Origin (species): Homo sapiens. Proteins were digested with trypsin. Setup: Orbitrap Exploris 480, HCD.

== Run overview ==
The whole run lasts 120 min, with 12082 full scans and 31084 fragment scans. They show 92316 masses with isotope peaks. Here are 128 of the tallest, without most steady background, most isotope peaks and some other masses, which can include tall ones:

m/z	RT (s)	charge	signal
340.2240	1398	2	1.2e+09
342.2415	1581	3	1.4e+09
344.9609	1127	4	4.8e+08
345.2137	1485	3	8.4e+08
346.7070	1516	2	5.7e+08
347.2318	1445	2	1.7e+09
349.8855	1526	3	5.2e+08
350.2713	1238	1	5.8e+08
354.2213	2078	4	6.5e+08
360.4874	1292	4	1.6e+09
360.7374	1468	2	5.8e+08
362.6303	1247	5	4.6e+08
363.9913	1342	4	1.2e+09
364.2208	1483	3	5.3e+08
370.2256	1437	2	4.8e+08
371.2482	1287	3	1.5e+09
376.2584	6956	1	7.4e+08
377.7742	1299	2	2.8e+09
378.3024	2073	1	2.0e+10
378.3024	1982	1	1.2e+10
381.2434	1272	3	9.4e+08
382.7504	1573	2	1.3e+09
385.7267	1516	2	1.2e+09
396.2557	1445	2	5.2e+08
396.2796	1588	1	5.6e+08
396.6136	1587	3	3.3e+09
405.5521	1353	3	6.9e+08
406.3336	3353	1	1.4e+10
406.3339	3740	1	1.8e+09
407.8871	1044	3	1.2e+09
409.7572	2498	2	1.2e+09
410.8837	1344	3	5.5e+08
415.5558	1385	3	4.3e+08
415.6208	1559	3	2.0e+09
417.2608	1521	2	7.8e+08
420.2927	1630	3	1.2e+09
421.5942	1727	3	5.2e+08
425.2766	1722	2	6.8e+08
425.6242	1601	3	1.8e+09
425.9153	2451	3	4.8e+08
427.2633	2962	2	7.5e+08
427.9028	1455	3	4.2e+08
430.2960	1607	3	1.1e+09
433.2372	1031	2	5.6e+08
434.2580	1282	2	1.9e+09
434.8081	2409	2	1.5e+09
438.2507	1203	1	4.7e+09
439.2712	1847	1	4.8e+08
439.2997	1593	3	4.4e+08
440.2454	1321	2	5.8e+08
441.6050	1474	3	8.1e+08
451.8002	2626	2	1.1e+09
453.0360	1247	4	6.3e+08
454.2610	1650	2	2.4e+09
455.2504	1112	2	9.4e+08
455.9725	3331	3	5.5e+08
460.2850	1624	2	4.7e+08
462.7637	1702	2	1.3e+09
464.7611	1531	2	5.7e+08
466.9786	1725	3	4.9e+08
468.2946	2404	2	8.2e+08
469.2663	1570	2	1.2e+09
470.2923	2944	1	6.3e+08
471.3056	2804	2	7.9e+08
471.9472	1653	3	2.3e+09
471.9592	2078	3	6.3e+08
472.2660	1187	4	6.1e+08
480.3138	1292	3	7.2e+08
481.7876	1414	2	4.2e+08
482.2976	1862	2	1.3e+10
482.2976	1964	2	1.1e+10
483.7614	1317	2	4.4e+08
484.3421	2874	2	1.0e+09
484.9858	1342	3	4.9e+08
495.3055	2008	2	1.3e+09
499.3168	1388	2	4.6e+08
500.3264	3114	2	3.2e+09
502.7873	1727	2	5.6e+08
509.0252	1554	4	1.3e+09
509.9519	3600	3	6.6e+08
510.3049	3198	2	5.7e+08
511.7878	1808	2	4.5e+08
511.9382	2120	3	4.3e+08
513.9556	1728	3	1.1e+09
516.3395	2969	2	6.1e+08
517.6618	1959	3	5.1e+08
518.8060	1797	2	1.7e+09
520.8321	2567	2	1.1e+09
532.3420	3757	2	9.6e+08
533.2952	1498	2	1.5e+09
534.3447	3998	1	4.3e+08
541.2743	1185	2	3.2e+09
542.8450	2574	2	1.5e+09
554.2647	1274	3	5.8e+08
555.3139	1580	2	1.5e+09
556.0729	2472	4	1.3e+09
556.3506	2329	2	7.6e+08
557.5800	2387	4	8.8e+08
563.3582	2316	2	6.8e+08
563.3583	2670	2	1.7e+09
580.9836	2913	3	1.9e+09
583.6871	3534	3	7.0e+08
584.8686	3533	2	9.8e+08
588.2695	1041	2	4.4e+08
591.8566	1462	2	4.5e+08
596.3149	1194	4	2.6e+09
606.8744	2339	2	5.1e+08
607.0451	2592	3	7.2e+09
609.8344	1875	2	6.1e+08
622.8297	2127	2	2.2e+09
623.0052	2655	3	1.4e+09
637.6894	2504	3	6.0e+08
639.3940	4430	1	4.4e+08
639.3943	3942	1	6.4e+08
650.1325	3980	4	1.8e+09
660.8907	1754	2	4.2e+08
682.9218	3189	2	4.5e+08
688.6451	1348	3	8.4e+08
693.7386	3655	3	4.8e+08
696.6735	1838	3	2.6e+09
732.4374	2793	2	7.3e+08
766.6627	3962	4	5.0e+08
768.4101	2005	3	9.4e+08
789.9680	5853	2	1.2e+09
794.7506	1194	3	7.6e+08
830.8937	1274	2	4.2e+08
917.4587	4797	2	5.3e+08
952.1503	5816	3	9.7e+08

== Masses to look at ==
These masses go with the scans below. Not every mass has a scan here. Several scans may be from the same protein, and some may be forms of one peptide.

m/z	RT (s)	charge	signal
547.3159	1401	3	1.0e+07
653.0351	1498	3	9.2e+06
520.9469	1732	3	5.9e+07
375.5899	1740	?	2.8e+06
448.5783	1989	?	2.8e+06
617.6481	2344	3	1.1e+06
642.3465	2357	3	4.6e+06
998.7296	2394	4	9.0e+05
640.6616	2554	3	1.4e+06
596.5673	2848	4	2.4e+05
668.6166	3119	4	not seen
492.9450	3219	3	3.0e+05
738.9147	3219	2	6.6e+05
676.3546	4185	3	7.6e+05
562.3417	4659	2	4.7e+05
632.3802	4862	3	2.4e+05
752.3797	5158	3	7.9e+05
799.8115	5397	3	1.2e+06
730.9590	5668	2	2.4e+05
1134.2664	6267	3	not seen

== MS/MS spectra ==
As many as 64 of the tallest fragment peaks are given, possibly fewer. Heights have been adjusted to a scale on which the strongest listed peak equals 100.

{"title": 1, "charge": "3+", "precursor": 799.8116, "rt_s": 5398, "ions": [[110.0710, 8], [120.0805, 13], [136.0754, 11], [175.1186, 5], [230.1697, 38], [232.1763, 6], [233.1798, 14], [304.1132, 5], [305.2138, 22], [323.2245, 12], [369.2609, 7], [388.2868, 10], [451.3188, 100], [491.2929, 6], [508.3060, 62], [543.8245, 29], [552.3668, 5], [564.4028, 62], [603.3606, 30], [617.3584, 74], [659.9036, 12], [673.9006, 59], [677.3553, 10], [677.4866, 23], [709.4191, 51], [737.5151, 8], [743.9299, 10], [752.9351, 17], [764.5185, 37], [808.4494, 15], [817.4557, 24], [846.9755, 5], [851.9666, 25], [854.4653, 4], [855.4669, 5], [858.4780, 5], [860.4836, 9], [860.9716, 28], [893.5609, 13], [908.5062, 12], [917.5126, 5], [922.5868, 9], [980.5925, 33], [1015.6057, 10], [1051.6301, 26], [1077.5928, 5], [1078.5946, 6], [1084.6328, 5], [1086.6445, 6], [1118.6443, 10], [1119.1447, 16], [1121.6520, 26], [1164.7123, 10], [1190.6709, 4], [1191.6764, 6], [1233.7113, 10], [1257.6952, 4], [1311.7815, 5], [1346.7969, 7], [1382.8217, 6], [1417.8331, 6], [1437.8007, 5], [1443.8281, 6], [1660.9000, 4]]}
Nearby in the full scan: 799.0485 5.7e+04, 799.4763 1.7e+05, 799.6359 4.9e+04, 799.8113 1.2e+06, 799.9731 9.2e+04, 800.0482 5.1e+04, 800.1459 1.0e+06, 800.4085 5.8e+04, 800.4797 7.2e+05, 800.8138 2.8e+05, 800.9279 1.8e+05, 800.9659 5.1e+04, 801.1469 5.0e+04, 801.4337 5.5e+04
Possible peptides:
* (tmtpro)-K(tmtpro)YDAFLASESLIK(tmtpro) (0.99)
From: Large ribosomal subunit protein uL1 (RPL10A, P62906)
Annotated peaks:
120.08 → imm(F)
136.08 → imm(Y)
304.11 → internal-SES
305.21 → whole tag
369.26 → b1^2+
451.32 → y1
508.31 → b3^2+
543.82 → b4^2+
564.40 → y2
617.36 → b5^2+
673.90 → b6^2+
677.49 → y3
709.42 → b7^2+
737.52 → b1
743.93 → b8-H2O^2+
752.94 → b8^2+
764.52 → y4
808.45 → b9-H2O^2+
817.46 → b9^2+
851.97 → b10-H2O^2+
860.97 → b10^2+
893.56 → y5
908.51 → b11-H2O^2+
917.51 → b11^2+
980.59 → y6
1015.61 → b3
1051.63 → y7
1086.64 → b4
1164.71 → y8
1233.71 → b5
1311.78 → y9
1346.80 → b6
1382.82 → y10
1417.83 → b7
1660.90 → y12

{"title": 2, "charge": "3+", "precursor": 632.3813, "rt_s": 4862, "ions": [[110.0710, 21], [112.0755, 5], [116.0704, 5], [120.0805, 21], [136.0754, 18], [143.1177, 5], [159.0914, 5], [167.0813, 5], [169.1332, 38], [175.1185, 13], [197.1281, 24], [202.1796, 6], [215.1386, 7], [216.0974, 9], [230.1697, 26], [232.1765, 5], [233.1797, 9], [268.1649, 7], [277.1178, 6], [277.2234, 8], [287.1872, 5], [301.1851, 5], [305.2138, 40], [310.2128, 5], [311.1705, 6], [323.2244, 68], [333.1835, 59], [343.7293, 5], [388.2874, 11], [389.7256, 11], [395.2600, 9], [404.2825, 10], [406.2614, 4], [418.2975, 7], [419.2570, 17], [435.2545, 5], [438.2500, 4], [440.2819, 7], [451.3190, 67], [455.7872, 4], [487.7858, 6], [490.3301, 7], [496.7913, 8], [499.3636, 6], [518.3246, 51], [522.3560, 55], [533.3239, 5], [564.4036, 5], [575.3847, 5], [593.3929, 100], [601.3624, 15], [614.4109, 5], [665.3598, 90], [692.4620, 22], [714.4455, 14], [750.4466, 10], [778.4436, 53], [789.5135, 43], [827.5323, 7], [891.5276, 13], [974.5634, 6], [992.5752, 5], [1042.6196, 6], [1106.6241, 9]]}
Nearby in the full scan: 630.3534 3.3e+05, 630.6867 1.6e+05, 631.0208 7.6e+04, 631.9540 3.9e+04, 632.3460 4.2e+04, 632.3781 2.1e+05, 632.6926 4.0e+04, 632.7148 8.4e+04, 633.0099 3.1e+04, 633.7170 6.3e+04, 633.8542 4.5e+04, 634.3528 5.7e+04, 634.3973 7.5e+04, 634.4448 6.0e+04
Possible peptides:
* (tmtpro)-NVM(ox)ILTNPVAAK(tmtpro) (0.99)
From: Testin (TES, Q9UGI8)
Annotated peaks:
169.13 → internal-PV-CO
197.13 → internal-PV
215.14 → internal-LT
216.10 → internal-TN
268.16 → internal-PVA
305.21 → whole tag
311.17 → internal-NPV
395.26 → y5^2+
419.26 → b1
451.32 → y1
490.33 → a2
518.32 → b2
522.36 → y2
575.38 → y3-H2O
593.39 → y3
601.36 → b3-CH4SO
665.36 → b3
692.46 → y4
714.45 → b4-CH4SO
750.45 → a4
778.44 → b4
789.51 → y5
827.53 → b5-CH4SO
891.53 → b5
974.56 → b6-H2O
992.58 → b6
1042.62 → b7-CH4SO
1106.62 → b7

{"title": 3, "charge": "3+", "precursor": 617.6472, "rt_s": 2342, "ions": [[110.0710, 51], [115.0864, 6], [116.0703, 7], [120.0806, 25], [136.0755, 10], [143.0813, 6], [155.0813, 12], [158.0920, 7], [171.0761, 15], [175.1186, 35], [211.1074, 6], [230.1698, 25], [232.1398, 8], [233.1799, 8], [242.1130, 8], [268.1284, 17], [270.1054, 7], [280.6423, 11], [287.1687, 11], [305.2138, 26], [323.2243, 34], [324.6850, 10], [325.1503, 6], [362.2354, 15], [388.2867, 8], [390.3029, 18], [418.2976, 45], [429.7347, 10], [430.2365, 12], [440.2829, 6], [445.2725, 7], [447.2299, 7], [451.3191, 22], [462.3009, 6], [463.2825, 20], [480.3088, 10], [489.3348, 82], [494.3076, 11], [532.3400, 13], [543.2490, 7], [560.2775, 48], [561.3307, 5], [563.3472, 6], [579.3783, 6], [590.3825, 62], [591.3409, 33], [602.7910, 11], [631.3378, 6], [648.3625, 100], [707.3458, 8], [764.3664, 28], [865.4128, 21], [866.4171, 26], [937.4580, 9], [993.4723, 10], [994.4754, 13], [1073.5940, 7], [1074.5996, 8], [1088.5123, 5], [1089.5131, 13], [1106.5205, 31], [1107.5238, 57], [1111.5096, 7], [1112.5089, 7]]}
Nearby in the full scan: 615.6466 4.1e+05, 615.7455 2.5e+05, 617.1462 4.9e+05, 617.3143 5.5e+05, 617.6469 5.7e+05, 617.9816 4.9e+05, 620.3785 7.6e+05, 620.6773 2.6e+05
Possible peptides:
* (tmtpro)-GTQGPP(ox)GATGFP(ox)GSAGR (0.90)
From: Collagen alpha-2(V) chain (COL5A2, P05997)
Annotated peaks:
120.08 → imm(F)
158.09 → y1-NH3
175.12 → y1
232.14 → y2
242.11 → internal-P(ox)GA
268.13 → internal-GPP(ox)
280.64 → y6^2+
305.21 → whole tag
325.15 → internal-GPP(ox)G
362.24 → b1
445.27 → b2-H2O
447.23 → y5
463.28 → b2
543.25 → y6-NH3
560.28 → y6
563.35 → a3
591.34 → b3
631.34 → b4-NH3
648.36 → b4
707.35 → y7
764.37 → y8
865.41 → y9
993.47 → y11
1088.51 → y12-H2O
1106.52 → y12

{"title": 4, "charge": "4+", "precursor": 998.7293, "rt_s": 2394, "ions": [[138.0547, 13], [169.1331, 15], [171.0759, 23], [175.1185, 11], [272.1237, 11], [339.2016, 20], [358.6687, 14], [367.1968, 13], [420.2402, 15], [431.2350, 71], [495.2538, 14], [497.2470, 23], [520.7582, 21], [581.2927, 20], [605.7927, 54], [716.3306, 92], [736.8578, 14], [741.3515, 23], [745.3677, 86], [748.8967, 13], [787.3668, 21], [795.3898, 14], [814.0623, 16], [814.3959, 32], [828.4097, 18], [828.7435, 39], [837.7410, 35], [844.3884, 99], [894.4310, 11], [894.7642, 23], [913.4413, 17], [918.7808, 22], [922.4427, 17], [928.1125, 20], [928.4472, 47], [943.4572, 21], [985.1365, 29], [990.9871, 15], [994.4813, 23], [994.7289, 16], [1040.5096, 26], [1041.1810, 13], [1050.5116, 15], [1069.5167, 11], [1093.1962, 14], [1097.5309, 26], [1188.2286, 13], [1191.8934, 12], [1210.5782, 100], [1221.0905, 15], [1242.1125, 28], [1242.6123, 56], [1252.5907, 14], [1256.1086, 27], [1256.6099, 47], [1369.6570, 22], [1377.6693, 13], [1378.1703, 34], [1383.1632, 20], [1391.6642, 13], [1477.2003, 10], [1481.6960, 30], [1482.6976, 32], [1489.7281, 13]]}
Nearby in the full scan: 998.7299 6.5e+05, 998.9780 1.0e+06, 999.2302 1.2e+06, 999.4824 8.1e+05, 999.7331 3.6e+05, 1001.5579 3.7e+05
Possible peptides:
* (tmtpro)-DGAVGERGDRGDP(ox)GPAGLP(ox)GSQGAP(ox)GTP(ox)GPVGAP(ox)GDAGQR (0.20)
* (tmtpro)-DGAVGERGDRGDP(ox)GP(ox)AGLPGSQGAP(ox)GTP(ox)GPVGAP(ox)GDAGQR (0.15)
Same sequence; the site is what is uncertain.
From: Collagen alpha-2(V) chain (COL5A2, P05997), if the peptide is right
Annotated peaks, taking the likeliest candidate:
171.08 → internal-P(ox)G
175.12 → y1
272.12 → internal-P(ox)GT
339.20 → internal-PAGL
358.67 → y7^2+
367.20 → internal-P(ox)GPV
420.24 → b1
431.24 → y4
495.25 → internal-P(ox)GPVGA
497.25 → b12^3+
520.76 → y11^2+
581.29 → b9^2+
605.79 → y13^2+
716.33 → y7
736.86 → b12-NH3^2+
741.35 → y16^2+
745.37 → b12^2+
787.37 → y8
814.06 → b23^3+
814.40 → b23^3+ iso1
837.74 → b24^3+
844.39 → y9
894.43 → b26^3+
894.76 → b26^3+ iso1
928.11 → b27^3+
928.45 → b27^3+ iso1
943.46 → y10
990.99 → b18-NH3^2+
994.48 → parent-NH3^4+
994.73 → parent-NH3^4+ iso1
1040.51 → y11
1097.53 → y12
1210.58 → y13
1256.11 → b24^2+
1256.61 → b24^2+ iso1
1383.16 → b27-NH3^2+
1391.66 → b27^2+
1481.70 → y16
1482.70 → y16 iso1
1489.73 → b12

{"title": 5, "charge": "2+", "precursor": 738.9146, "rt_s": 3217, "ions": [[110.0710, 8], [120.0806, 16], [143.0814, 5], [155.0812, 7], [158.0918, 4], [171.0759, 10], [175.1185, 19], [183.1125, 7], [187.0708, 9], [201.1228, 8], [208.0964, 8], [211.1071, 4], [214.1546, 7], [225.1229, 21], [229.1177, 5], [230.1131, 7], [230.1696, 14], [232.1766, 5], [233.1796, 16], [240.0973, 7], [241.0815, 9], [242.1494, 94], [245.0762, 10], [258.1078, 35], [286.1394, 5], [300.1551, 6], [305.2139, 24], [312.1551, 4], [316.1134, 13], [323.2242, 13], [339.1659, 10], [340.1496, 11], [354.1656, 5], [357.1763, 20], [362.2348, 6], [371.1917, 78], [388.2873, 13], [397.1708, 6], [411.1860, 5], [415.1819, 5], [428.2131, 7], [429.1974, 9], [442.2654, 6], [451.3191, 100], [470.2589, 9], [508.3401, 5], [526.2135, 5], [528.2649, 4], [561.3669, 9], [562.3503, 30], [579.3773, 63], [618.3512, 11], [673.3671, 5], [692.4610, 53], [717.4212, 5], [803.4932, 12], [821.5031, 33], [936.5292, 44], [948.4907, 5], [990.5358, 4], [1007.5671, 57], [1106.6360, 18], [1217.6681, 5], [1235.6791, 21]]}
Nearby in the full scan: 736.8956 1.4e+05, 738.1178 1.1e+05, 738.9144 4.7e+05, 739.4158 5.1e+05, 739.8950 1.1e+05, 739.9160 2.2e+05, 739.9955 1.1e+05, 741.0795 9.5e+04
Possible peptides:
* IQEVADELQK(tmtpro) (0.99)
From: ADP-ribosylation factor 4 (ARF4, P18085)
Annotated peaks:
187.07 → internal-AD
201.12 → internal-EV-CO
211.11 → internal-EV-H2O
214.15 → a2
225.12 → b2-NH3
229.12 → internal-EV
230.11 → internal-QE-CO
240.10 → internal-QE-H2O
242.15 → b2
245.08 → internal-DE
258.11 → internal-QE
286.14 → internal-VAD
300.16 → internal-EVA
305.21 → whole tag
316.11 → internal-ADE
339.17 → internal-QEV-H2O
354.17 → b3-NH3
357.18 → internal-QEV
371.19 → b3
415.18 → internal-EVAD
428.21 → internal-QEVA
429.20 → internal-ADEL
442.27 → a4
451.32 → y1
470.26 → b4
561.37 → y2-H2O
562.35 → y2-NH3
579.38 → y2
673.37 → y9-H2O^2+
692.46 → y3
803.49 → y4-H2O
821.50 → y4
936.53 → y5
990.54 → y6-NH3
1007.57 → y6
1106.64 → y7
1217.67 → y8-H2O
1235.68 → y8

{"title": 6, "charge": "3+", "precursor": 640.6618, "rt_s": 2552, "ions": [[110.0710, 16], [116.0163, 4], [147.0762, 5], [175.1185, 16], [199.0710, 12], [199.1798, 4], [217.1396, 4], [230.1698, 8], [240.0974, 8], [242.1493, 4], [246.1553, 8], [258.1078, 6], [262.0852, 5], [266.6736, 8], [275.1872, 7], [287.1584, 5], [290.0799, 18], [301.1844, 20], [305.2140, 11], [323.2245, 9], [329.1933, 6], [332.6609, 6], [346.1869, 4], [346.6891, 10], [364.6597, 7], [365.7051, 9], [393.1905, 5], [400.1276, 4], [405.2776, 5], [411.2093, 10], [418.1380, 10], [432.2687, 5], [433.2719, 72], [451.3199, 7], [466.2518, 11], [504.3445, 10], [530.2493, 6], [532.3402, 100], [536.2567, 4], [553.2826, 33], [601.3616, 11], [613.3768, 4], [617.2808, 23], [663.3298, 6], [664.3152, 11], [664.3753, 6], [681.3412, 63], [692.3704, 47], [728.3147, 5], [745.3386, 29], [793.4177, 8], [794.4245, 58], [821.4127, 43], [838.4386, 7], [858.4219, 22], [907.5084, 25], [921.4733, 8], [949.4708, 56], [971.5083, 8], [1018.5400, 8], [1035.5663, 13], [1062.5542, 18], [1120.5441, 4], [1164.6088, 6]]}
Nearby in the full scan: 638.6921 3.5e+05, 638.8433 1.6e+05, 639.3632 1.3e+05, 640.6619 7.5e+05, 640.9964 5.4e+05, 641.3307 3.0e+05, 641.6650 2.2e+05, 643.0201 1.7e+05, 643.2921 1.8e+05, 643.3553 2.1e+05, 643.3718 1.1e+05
Possible peptides:
* (tmtpro)-QVC(cam)EQLIQSHM(ox)AR (0.99)
From: Collagen alpha-1(XIV) chain (COL14A1, Q05707)
Annotated peaks:
110.07 → imm(H)
175.12 → y1
240.10 → internal-EQ-H2O
242.15 → internal-QL
246.16 → y2
258.11 → internal-EQ
262.09 → internal-C(cam)E-CO
290.08 → internal-C(cam)E
305.21 → whole tag
329.19 → y3-CH4SO
364.66 → y6-NH3^2+
393.19 → y3
400.13 → internal-C(cam)EQ-H2O
405.28 → a1
418.14 → internal-C(cam)EQ
433.27 → b1
466.25 → y4-CH4SO
504.34 → a2
530.25 → y4
532.34 → b2
553.28 → y5-CH4SO
617.28 → y5
664.38 → a3
681.34 → y6-CH4SO
692.37 → b3
728.31 → y6-NH3
745.34 → y6
793.42 → a4
794.42 → y7-CH4SO
821.41 → b4
858.42 → y7
907.51 → y8-CH4SO
921.47 → a5
949.47 → b5
971.51 → y8
1035.57 → y9-CH4SO
1062.55 → b6
1164.61 → y10-CH4SO

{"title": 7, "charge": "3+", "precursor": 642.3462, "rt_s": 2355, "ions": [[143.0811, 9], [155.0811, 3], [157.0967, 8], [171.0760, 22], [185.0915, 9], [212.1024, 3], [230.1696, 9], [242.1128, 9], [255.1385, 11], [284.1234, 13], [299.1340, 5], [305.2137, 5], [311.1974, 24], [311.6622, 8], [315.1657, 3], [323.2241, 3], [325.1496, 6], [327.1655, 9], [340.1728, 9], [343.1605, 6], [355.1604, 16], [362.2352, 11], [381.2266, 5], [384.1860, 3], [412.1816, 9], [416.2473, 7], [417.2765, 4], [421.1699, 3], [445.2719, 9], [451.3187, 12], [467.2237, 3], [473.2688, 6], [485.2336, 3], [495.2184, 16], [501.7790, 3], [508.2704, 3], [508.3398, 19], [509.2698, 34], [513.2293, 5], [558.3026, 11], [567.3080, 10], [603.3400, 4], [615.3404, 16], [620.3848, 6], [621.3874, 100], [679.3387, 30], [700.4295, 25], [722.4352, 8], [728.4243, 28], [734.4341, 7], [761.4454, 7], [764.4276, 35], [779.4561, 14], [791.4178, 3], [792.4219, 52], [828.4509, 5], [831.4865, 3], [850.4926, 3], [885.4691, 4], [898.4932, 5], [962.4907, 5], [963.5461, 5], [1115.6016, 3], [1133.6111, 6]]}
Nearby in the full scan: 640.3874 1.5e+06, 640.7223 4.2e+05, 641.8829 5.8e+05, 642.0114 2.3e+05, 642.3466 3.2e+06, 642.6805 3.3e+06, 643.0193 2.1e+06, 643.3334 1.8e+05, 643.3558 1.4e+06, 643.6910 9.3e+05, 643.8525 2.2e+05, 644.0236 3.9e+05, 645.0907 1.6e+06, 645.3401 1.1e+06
Possible peptides:
* (tmtpro)-GM(ox)P(ox)GLP(ox)GP(ox)AGTP(ox)GK(tmtpro) (0.75)
From: Collagen alpha-2(V) chain (COL5A2, P05997), if the peptide is right
Annotated peaks:
143.08 → internal-P(ox)G-CO
157.10 → internal-P(ox)A-CO
171.08 → internal-P(ox)G
185.09 → internal-P(ox)A
242.11 → internal-GP(ox)A
284.12 → internal-P(ox)GP(ox)
299.13 → internal-GP(ox)AG
305.21 → whole tag
311.20 → y3^2+
343.16 → internal-P(ox)AGT
355.16 → internal-P(ox)GP(ox)A
362.24 → b1
381.23 → y5-H2O^2+
412.18 → internal-P(ox)GP(ox)AG
445.27 → b2-CH4SO
451.32 → y1
473.27 → y7-H2O^2+
501.78 → y8-H2O^2+
508.34 → y2
509.27 → b2
513.23 → internal-P(ox)GP(ox)AGT
558.30 → y9-H2O^2+
567.31 → y9^2+
615.34 → y10-NH3^2+
621.39 → y3
679.34 → b4
722.44 → y4
728.42 → b5-CH4SO
761.45 → y5-H2O
764.43 → a5
779.46 → y5
792.42 → b5
850.49 → y6
898.49 → b7-CH4SO
962.49 → b7
963.55 → y7
1115.60 → y9-H2O
1133.61 → y9

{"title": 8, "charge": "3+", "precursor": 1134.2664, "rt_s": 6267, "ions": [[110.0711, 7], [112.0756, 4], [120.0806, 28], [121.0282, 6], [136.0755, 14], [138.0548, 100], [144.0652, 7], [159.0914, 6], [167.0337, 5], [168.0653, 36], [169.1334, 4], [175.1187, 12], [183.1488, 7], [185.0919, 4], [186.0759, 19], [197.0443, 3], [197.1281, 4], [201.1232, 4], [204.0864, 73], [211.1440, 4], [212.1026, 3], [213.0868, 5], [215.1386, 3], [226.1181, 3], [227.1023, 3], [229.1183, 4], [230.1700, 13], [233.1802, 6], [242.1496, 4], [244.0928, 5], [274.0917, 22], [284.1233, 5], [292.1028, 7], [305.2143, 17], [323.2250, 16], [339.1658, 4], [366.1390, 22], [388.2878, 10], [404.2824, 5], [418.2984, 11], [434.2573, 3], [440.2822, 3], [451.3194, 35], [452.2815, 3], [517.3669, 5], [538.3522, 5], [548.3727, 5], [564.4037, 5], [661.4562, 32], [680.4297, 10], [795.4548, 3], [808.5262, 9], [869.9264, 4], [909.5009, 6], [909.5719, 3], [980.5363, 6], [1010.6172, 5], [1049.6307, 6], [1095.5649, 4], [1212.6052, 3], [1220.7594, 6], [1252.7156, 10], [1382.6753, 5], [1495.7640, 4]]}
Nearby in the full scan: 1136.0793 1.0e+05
Possible peptides:
* (tmtpro)-IVYN(deam)NADGTEINEVEVDPITTFPLK(tmtpro) (0.90)
* (tmtpro)-IVYNN(deam)ADGTEINEVEVDPITTFPLK(tmtpro) (0.10)
Same sequence; the site is what is uncertain.
From: Collagen alpha-1(XIV) chain (COL14A1, Q05707)
Annotated peaks, taking the likeliest candidate:
120.08 → imm(F)
136.08 → imm(Y)
244.09 → internal-ADG
305.21 → whole tag
418.30 → b1
451.32 → y1
517.37 → b2
564.40 → y2
661.46 → y3
680.43 → b3
795.45 → b4
808.53 → y4
909.50 → b5
909.57 → y5
980.54 → b6
1010.62 → y6
1095.56 → b7
1220.76 → y8
1382.68 → b10
1495.76 → b11

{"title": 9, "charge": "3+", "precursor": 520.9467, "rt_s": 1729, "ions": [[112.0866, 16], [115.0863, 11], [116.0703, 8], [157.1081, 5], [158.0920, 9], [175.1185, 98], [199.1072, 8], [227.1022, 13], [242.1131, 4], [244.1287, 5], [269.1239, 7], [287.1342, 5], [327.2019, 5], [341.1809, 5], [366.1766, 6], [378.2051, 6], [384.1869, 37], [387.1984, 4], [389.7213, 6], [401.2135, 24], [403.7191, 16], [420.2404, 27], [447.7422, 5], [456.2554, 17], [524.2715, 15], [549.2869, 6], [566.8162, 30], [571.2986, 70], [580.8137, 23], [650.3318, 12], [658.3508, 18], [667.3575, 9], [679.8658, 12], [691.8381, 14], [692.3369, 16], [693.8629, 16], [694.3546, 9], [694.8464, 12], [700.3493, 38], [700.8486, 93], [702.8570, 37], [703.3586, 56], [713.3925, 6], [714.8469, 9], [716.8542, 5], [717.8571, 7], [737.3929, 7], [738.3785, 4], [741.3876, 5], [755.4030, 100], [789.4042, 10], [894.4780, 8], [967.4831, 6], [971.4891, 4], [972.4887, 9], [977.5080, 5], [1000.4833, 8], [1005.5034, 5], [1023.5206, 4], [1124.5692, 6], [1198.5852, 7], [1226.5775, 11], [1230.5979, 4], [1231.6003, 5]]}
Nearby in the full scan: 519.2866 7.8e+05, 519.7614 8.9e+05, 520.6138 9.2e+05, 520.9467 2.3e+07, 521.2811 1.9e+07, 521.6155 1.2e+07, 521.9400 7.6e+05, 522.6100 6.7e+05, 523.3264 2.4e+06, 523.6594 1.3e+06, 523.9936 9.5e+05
Possible peptides:
* (tmtpro)-DSE(me)RPSGIPER (0.85)
From: Immunoglobulin lambda variable 3-27 (IGLV3-27, P01718) (or a close relative)
Annotated peaks:
112.09 → imm(R-NH3)
157.11 → y1-H2O
158.09 → y1-NH3
175.12 → y1
199.11 → internal-PE-CO
227.10 → internal-PE
242.11 → internal-PSG
287.13 → y2-NH3
378.21 → y7^2+
384.19 → y3-NH3
387.20 → internal-SE(me)R
401.21 → y3
403.72 → b4^2+
420.24 → b1
447.74 → y8-NH3^2+
456.26 → y8^2+
524.27 → b7^2+
571.30 → y10^2+
580.81 → b8^2+
650.33 → b3
658.35 → y6
693.86 → b10^2+
737.39 → y7-H2O
738.38 → y7-NH3
755.40 → y7
789.40 → b4-NH3
894.48 → y8-NH3
1124.57 → y10-NH3

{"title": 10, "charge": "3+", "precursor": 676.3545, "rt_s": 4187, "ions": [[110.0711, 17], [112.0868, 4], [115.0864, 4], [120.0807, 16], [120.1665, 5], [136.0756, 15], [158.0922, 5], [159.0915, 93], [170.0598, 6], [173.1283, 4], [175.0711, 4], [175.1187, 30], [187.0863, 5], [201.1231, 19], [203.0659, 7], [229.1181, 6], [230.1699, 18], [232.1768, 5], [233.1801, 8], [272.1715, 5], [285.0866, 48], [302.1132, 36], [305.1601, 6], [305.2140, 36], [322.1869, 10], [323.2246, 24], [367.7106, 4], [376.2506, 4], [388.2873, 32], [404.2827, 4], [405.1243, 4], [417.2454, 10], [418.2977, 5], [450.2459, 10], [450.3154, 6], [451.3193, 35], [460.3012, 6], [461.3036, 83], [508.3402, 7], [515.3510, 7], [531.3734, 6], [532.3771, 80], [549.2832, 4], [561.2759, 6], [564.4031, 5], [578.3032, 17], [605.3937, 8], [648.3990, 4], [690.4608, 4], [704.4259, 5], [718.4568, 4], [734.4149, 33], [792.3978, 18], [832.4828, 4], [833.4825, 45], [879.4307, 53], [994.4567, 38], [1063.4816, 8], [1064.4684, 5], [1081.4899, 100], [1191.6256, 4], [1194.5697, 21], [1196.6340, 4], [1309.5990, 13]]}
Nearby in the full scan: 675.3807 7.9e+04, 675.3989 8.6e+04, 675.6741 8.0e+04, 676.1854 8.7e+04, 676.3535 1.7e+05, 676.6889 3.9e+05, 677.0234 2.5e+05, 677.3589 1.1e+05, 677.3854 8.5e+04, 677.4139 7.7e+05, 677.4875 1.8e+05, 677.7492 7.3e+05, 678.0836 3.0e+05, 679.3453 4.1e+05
Possible peptides:
* VK(tmtpro)WDISDSDVQQFR (0.99)
From: Collagen alpha-1(XIV) chain (COL14A1, Q05707)
Annotated peaks:
112.09 → imm(R-NH3)
120.08 → imm(F)
158.09 → y1-NH3
159.09 → imm(W)
173.13 → internal-IS-CO
175.07 → internal-SD-CO
175.12 → y1
201.12 → internal-IS
203.07 → internal-SD
229.12 → internal-DI
302.11 → internal-WD
305.16 → y2-NH3
305.21 → whole tag
322.19 → y2
405.12 → internal-SDSD
417.25 → b4^2+
450.25 → y3
515.35 → b2-NH3
532.38 → b2
561.28 → y4-NH3
578.30 → y4
690.46 → a3
718.46 → b3
734.41 → internal-K(tmtpro)WD
792.40 → y6
833.48 → b4
879.43 → y7
994.46 → y8
1063.48 → y9-H2O
1064.47 → y9-NH3
1081.49 → y9
1194.57 → y10
1309.60 → y11

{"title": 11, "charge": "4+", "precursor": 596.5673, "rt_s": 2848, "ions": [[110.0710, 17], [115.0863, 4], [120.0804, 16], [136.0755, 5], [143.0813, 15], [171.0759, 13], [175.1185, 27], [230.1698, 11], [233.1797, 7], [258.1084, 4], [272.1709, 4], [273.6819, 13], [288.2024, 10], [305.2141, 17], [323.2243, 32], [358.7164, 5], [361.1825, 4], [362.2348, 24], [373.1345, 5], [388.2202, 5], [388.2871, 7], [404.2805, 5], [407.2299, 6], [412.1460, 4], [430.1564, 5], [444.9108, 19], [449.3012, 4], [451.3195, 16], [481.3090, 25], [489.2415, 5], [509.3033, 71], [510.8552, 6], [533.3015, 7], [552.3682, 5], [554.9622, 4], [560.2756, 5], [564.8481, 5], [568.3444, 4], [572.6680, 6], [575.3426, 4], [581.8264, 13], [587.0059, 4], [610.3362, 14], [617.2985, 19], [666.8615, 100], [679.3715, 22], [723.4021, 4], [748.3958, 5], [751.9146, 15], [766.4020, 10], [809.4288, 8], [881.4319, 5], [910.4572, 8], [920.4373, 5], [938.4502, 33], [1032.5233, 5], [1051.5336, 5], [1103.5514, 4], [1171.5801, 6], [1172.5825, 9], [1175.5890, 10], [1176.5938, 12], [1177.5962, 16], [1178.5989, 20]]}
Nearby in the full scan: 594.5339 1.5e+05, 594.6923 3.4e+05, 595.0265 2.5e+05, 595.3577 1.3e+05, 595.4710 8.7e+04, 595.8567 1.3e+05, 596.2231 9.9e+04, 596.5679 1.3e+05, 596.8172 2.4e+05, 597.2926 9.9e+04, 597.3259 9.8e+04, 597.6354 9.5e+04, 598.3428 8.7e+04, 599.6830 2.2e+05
Possible peptides:
* (tmtpro)-GFP(ox)GSDGLP(ox)GP(ox)K(tmtpro)GAQGER (0.75)
From: Collagen alpha-2(V) chain (COL5A2, P05997), if the peptide is right
Annotated peaks:
120.08 → imm(F)
143.08 → internal-P(ox)G-CO
171.08 → internal-P(ox)G
175.12 → y1
258.11 → internal-P(ox)GS
305.21 → whole tag
361.18 → y3
362.23 → b1
373.13 → internal-P(ox)GSD
388.22 → y8^3+
407.23 → y9^3+
430.16 → internal-P(ox)GSDG
444.91 → y10^3+
481.31 → a2
489.24 → y4
509.30 → b2
560.28 → y5
581.83 → y8^2+
610.34 → y9^2+
617.30 → y6
666.86 → y10^2+
679.37 → b4
723.40 → y11^2+
748.40 → b5-H2O
751.91 → y12^2+
766.40 → b5
809.43 → y13^2+
881.43 → b6
910.46 → a7
920.44 → b7-H2O
938.45 → b7
1051.53 → b8

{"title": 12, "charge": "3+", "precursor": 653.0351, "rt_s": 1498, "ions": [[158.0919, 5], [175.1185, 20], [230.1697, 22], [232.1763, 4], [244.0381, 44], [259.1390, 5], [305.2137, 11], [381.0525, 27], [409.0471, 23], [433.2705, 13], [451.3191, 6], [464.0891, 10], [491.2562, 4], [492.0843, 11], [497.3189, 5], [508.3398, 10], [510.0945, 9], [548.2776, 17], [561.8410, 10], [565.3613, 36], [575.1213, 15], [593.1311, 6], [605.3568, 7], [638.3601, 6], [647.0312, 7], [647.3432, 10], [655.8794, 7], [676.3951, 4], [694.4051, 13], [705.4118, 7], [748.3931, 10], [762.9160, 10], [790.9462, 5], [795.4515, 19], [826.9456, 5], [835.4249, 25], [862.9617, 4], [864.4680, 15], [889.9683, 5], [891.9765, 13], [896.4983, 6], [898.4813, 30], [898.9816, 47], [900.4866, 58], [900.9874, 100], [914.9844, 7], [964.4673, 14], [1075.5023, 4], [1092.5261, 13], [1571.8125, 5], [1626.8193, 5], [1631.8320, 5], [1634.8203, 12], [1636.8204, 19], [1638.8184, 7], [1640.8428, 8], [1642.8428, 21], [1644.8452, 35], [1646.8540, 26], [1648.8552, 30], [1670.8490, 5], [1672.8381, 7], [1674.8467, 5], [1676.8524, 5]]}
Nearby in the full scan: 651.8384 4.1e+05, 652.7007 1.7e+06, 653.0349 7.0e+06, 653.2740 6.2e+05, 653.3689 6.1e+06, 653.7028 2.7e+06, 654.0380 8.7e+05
Possible peptides:
* (tmtpro)-QK(tmtpro)QESTVGGGTTR (0.99)
From: Collagen alpha-1(XIV) chain (COL14A1, Q05707)
Annotated peaks:
158.09 → y1-NH3
175.12 → y1
259.14 → y2-NH3
305.21 → whole tag
433.27 → b1
491.26 → y5
497.32 → b3^2+
548.28 → y6
561.84 → b4^2+
605.36 → b5^2+
647.03 → parent-H2O^3+
647.34 → y7
655.88 → b6^2+
705.41 → b7^2+
748.39 → y8
762.92 → y12^2+
790.95 → b10^2+
835.42 → y9
964.47 → y10
1075.50 → y11-NH3
1092.53 → y11

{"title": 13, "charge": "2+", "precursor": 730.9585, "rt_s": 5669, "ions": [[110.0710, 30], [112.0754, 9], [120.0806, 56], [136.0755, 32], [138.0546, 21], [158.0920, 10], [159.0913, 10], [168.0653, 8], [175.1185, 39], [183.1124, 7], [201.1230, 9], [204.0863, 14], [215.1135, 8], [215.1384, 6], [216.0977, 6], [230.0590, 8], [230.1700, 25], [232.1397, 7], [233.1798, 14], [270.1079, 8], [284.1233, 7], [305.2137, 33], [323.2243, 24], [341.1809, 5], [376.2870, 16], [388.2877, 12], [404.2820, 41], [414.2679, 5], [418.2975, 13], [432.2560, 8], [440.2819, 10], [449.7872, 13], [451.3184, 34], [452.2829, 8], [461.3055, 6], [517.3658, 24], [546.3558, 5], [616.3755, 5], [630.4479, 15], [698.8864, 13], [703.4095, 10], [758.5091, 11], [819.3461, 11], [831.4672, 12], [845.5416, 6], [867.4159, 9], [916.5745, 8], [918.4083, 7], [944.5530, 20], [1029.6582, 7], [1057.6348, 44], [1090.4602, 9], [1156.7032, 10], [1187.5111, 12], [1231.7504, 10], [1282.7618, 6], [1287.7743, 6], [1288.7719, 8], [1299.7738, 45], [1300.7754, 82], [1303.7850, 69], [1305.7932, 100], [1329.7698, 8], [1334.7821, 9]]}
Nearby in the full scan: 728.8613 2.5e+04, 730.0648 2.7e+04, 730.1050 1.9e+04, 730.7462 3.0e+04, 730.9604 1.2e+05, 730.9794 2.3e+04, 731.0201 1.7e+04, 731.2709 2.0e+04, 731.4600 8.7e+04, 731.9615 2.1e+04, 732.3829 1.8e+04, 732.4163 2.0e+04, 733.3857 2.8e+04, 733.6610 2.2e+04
Possible peptides:
* (tmtpro)-VLLQSALSLGR (0.99)
From: RUN and FYVE domain-containing protein 1 (RUFY1, Q96T51)
Annotated peaks:
158.09 → y1-NH3
175.12 → y1
215.11 → y2-NH3
232.14 → y2
305.21 → whole tag
376.29 → a1
404.28 → b1
432.26 → y4
517.37 → b2
616.38 → y6
630.45 → b3
703.41 → y7
758.51 → b4
831.47 → y8
845.54 → b5
916.57 → b6
944.55 → y9
1029.66 → b7
1057.63 → y10

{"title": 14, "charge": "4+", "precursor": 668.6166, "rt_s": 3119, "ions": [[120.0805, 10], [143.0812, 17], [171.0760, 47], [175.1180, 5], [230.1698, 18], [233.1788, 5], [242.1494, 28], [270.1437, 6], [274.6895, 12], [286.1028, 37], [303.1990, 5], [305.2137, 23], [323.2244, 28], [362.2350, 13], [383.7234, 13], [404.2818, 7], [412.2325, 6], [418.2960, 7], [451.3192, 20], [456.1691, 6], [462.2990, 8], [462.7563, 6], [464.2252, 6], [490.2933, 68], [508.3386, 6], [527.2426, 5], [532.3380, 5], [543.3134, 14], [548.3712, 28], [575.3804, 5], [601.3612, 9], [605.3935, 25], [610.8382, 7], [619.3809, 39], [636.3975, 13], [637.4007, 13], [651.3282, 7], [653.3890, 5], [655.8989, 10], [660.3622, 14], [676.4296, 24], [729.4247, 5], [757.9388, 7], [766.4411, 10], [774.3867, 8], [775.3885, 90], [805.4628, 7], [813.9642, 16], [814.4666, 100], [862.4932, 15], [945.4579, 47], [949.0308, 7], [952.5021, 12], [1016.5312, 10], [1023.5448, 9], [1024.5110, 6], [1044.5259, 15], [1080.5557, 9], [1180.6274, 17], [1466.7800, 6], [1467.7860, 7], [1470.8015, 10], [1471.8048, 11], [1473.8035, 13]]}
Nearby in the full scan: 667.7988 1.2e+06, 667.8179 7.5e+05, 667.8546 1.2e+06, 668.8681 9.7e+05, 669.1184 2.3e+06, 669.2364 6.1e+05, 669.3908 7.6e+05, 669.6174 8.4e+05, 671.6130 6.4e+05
Possible peptides: unknown

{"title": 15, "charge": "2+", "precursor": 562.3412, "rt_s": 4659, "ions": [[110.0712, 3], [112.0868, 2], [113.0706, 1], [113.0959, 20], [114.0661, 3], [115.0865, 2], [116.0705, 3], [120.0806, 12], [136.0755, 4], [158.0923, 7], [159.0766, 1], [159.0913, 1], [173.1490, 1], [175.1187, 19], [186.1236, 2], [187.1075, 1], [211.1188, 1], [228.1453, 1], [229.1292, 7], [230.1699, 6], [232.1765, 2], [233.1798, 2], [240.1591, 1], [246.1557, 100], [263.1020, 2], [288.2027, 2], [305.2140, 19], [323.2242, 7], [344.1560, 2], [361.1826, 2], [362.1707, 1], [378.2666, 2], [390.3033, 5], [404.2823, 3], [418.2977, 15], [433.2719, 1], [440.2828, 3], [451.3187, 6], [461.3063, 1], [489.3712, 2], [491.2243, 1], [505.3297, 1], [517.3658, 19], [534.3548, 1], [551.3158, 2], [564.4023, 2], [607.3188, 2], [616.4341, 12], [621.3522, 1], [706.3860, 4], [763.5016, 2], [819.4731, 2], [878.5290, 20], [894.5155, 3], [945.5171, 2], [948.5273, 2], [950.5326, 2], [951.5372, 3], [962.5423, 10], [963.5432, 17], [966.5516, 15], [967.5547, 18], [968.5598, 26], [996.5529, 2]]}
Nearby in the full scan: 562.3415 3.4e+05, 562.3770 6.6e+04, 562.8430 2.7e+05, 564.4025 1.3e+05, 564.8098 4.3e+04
Possible peptides:
* (tmtpro)-LVVFDAR (0.99)
From: DNA-directed RNA polymerases I, II, and III subunit RPABC4 (POLR2K, P53803)
Annotated peaks:
112.09 → imm(R-NH3)
120.08 → imm(F)
158.09 → y1-NH3
175.12 → y1
228.15 → y2-H2O
229.13 → y2-NH3
246.16 → y2
263.10 → internal-FD
305.21 → whole tag
344.16 → y3-NH3
361.18 → y3
362.17 → internal-VFD
390.30 → a1
418.30 → b1
489.37 → a2
491.22 → y4-NH3
517.37 → b2
607.32 → y5
616.43 → b3
706.39 → y6
763.50 → b4
878.53 → b5

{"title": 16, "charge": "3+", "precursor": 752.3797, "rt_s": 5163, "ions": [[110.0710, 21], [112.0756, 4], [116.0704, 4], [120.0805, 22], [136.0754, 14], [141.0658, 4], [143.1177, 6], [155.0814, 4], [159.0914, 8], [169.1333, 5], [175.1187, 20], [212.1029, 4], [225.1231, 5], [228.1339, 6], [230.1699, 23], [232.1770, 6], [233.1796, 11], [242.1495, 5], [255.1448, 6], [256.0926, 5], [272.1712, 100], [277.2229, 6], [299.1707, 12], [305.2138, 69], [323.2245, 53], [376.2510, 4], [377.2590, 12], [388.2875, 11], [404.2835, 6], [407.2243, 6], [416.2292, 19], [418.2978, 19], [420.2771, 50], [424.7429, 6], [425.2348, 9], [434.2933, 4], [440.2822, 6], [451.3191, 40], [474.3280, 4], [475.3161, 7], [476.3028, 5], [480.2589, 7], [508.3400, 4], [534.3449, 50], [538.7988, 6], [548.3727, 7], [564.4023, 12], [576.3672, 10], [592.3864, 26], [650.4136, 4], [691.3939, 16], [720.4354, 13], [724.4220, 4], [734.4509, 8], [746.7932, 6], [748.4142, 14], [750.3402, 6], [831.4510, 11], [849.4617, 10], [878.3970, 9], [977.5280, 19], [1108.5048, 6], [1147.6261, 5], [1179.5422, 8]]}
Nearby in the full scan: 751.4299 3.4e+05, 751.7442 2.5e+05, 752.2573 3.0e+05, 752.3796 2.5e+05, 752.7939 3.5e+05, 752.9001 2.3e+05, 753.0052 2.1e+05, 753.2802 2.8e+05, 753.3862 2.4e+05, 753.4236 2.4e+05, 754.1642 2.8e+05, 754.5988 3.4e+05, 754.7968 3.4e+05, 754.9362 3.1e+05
Possible peptides:
* (tmtpro)-IGTDGTQVAMVQFTDDPR (0.99)
From: Collagen alpha-1(XIV) chain (COL14A1, Q05707)
Annotated peaks:
120.08 → imm(F)
175.12 → y1
255.14 → y2-NH3
272.17 → y2
299.17 → internal-QVA
305.21 → whole tag
418.30 → b1
475.32 → b2
548.37 → a3
576.37 → b3
691.39 → b4
748.41 → b5
750.34 → y6
831.45 → b6-H2O
849.46 → b6
878.40 → y7
977.53 → b7
1108.50 → y9
1147.63 → b9
1179.54 → y10

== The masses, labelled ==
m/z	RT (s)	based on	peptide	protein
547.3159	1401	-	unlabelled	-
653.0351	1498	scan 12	(tmtpro)-QK(tmtpro)QESTVGGGTTR	COL14A1
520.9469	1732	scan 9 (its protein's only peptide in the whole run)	(tmtpro)-DSE(me)RPSGIPER	IGLV3-27 (or a close relative) (rests on one peptide)
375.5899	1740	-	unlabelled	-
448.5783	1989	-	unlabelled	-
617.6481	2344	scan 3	(tmtpro)-GTQGPP(ox)GATGFP(ox)GSAGR	COL5A2
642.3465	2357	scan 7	(tmtpro)-GM(ox)P(ox)GLP(ox)GP(ox)AGTP(ox)GK(tmtpro) (uncertain)	COL5A2, if the peptide is right
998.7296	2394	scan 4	(tmtpro)-DGAVGERGDRGDP(ox)GPAGLP(ox)GSQGAP(ox)GTP(ox)GPVGAP(ox)GDAGQR (only a guess)	COL5A2, if the peptide is right
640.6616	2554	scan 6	(tmtpro)-QVC(cam)EQLIQSHM(ox)AR	COL14A1
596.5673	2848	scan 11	(tmtpro)-GFP(ox)GSDGLP(ox)GP(ox)K(tmtpro)GAQGER (uncertain)	COL5A2, if the peptide is right
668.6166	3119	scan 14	unlabelled	-
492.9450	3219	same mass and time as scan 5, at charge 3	IQEVADELQK(tmtpro)	ARF4
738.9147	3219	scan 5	IQEVADELQK(tmtpro)	ARF4
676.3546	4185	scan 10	VK(tmtpro)WDISDSDVQQFR	COL14A1
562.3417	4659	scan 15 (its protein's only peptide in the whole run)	(tmtpro)-LVVFDAR	POLR2K (rests on one peptide)
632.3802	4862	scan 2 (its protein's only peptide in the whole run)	(tmtpro)-NVM(ox)ILTNPVAAK(tmtpro)	TES (rests on one peptide)
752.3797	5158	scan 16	(tmtpro)-IGTDGTQVAMVQFTDDPR	COL14A1
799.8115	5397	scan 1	(tmtpro)-K(tmtpro)YDAFLASESLIK(tmtpro)	RPL10A
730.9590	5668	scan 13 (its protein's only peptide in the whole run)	(tmtpro)-VLLQSALSLGR	RUFY1 (rests on one peptide)
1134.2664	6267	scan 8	(tmtpro)-IVYN(deam)NADGTEINEVEVDPITTFPLK(tmtpro) (site uncertain)	COL14A1

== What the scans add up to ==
- Scans 6, 8, 10, 12 and 16: 5 peptides of Collagen alpha-1(XIV) chain (COL14A1, Q05707). These scans cover residues 567-591, 753-766, 959-971, 1065-1082 and 1622-1634 of its 1796 residues.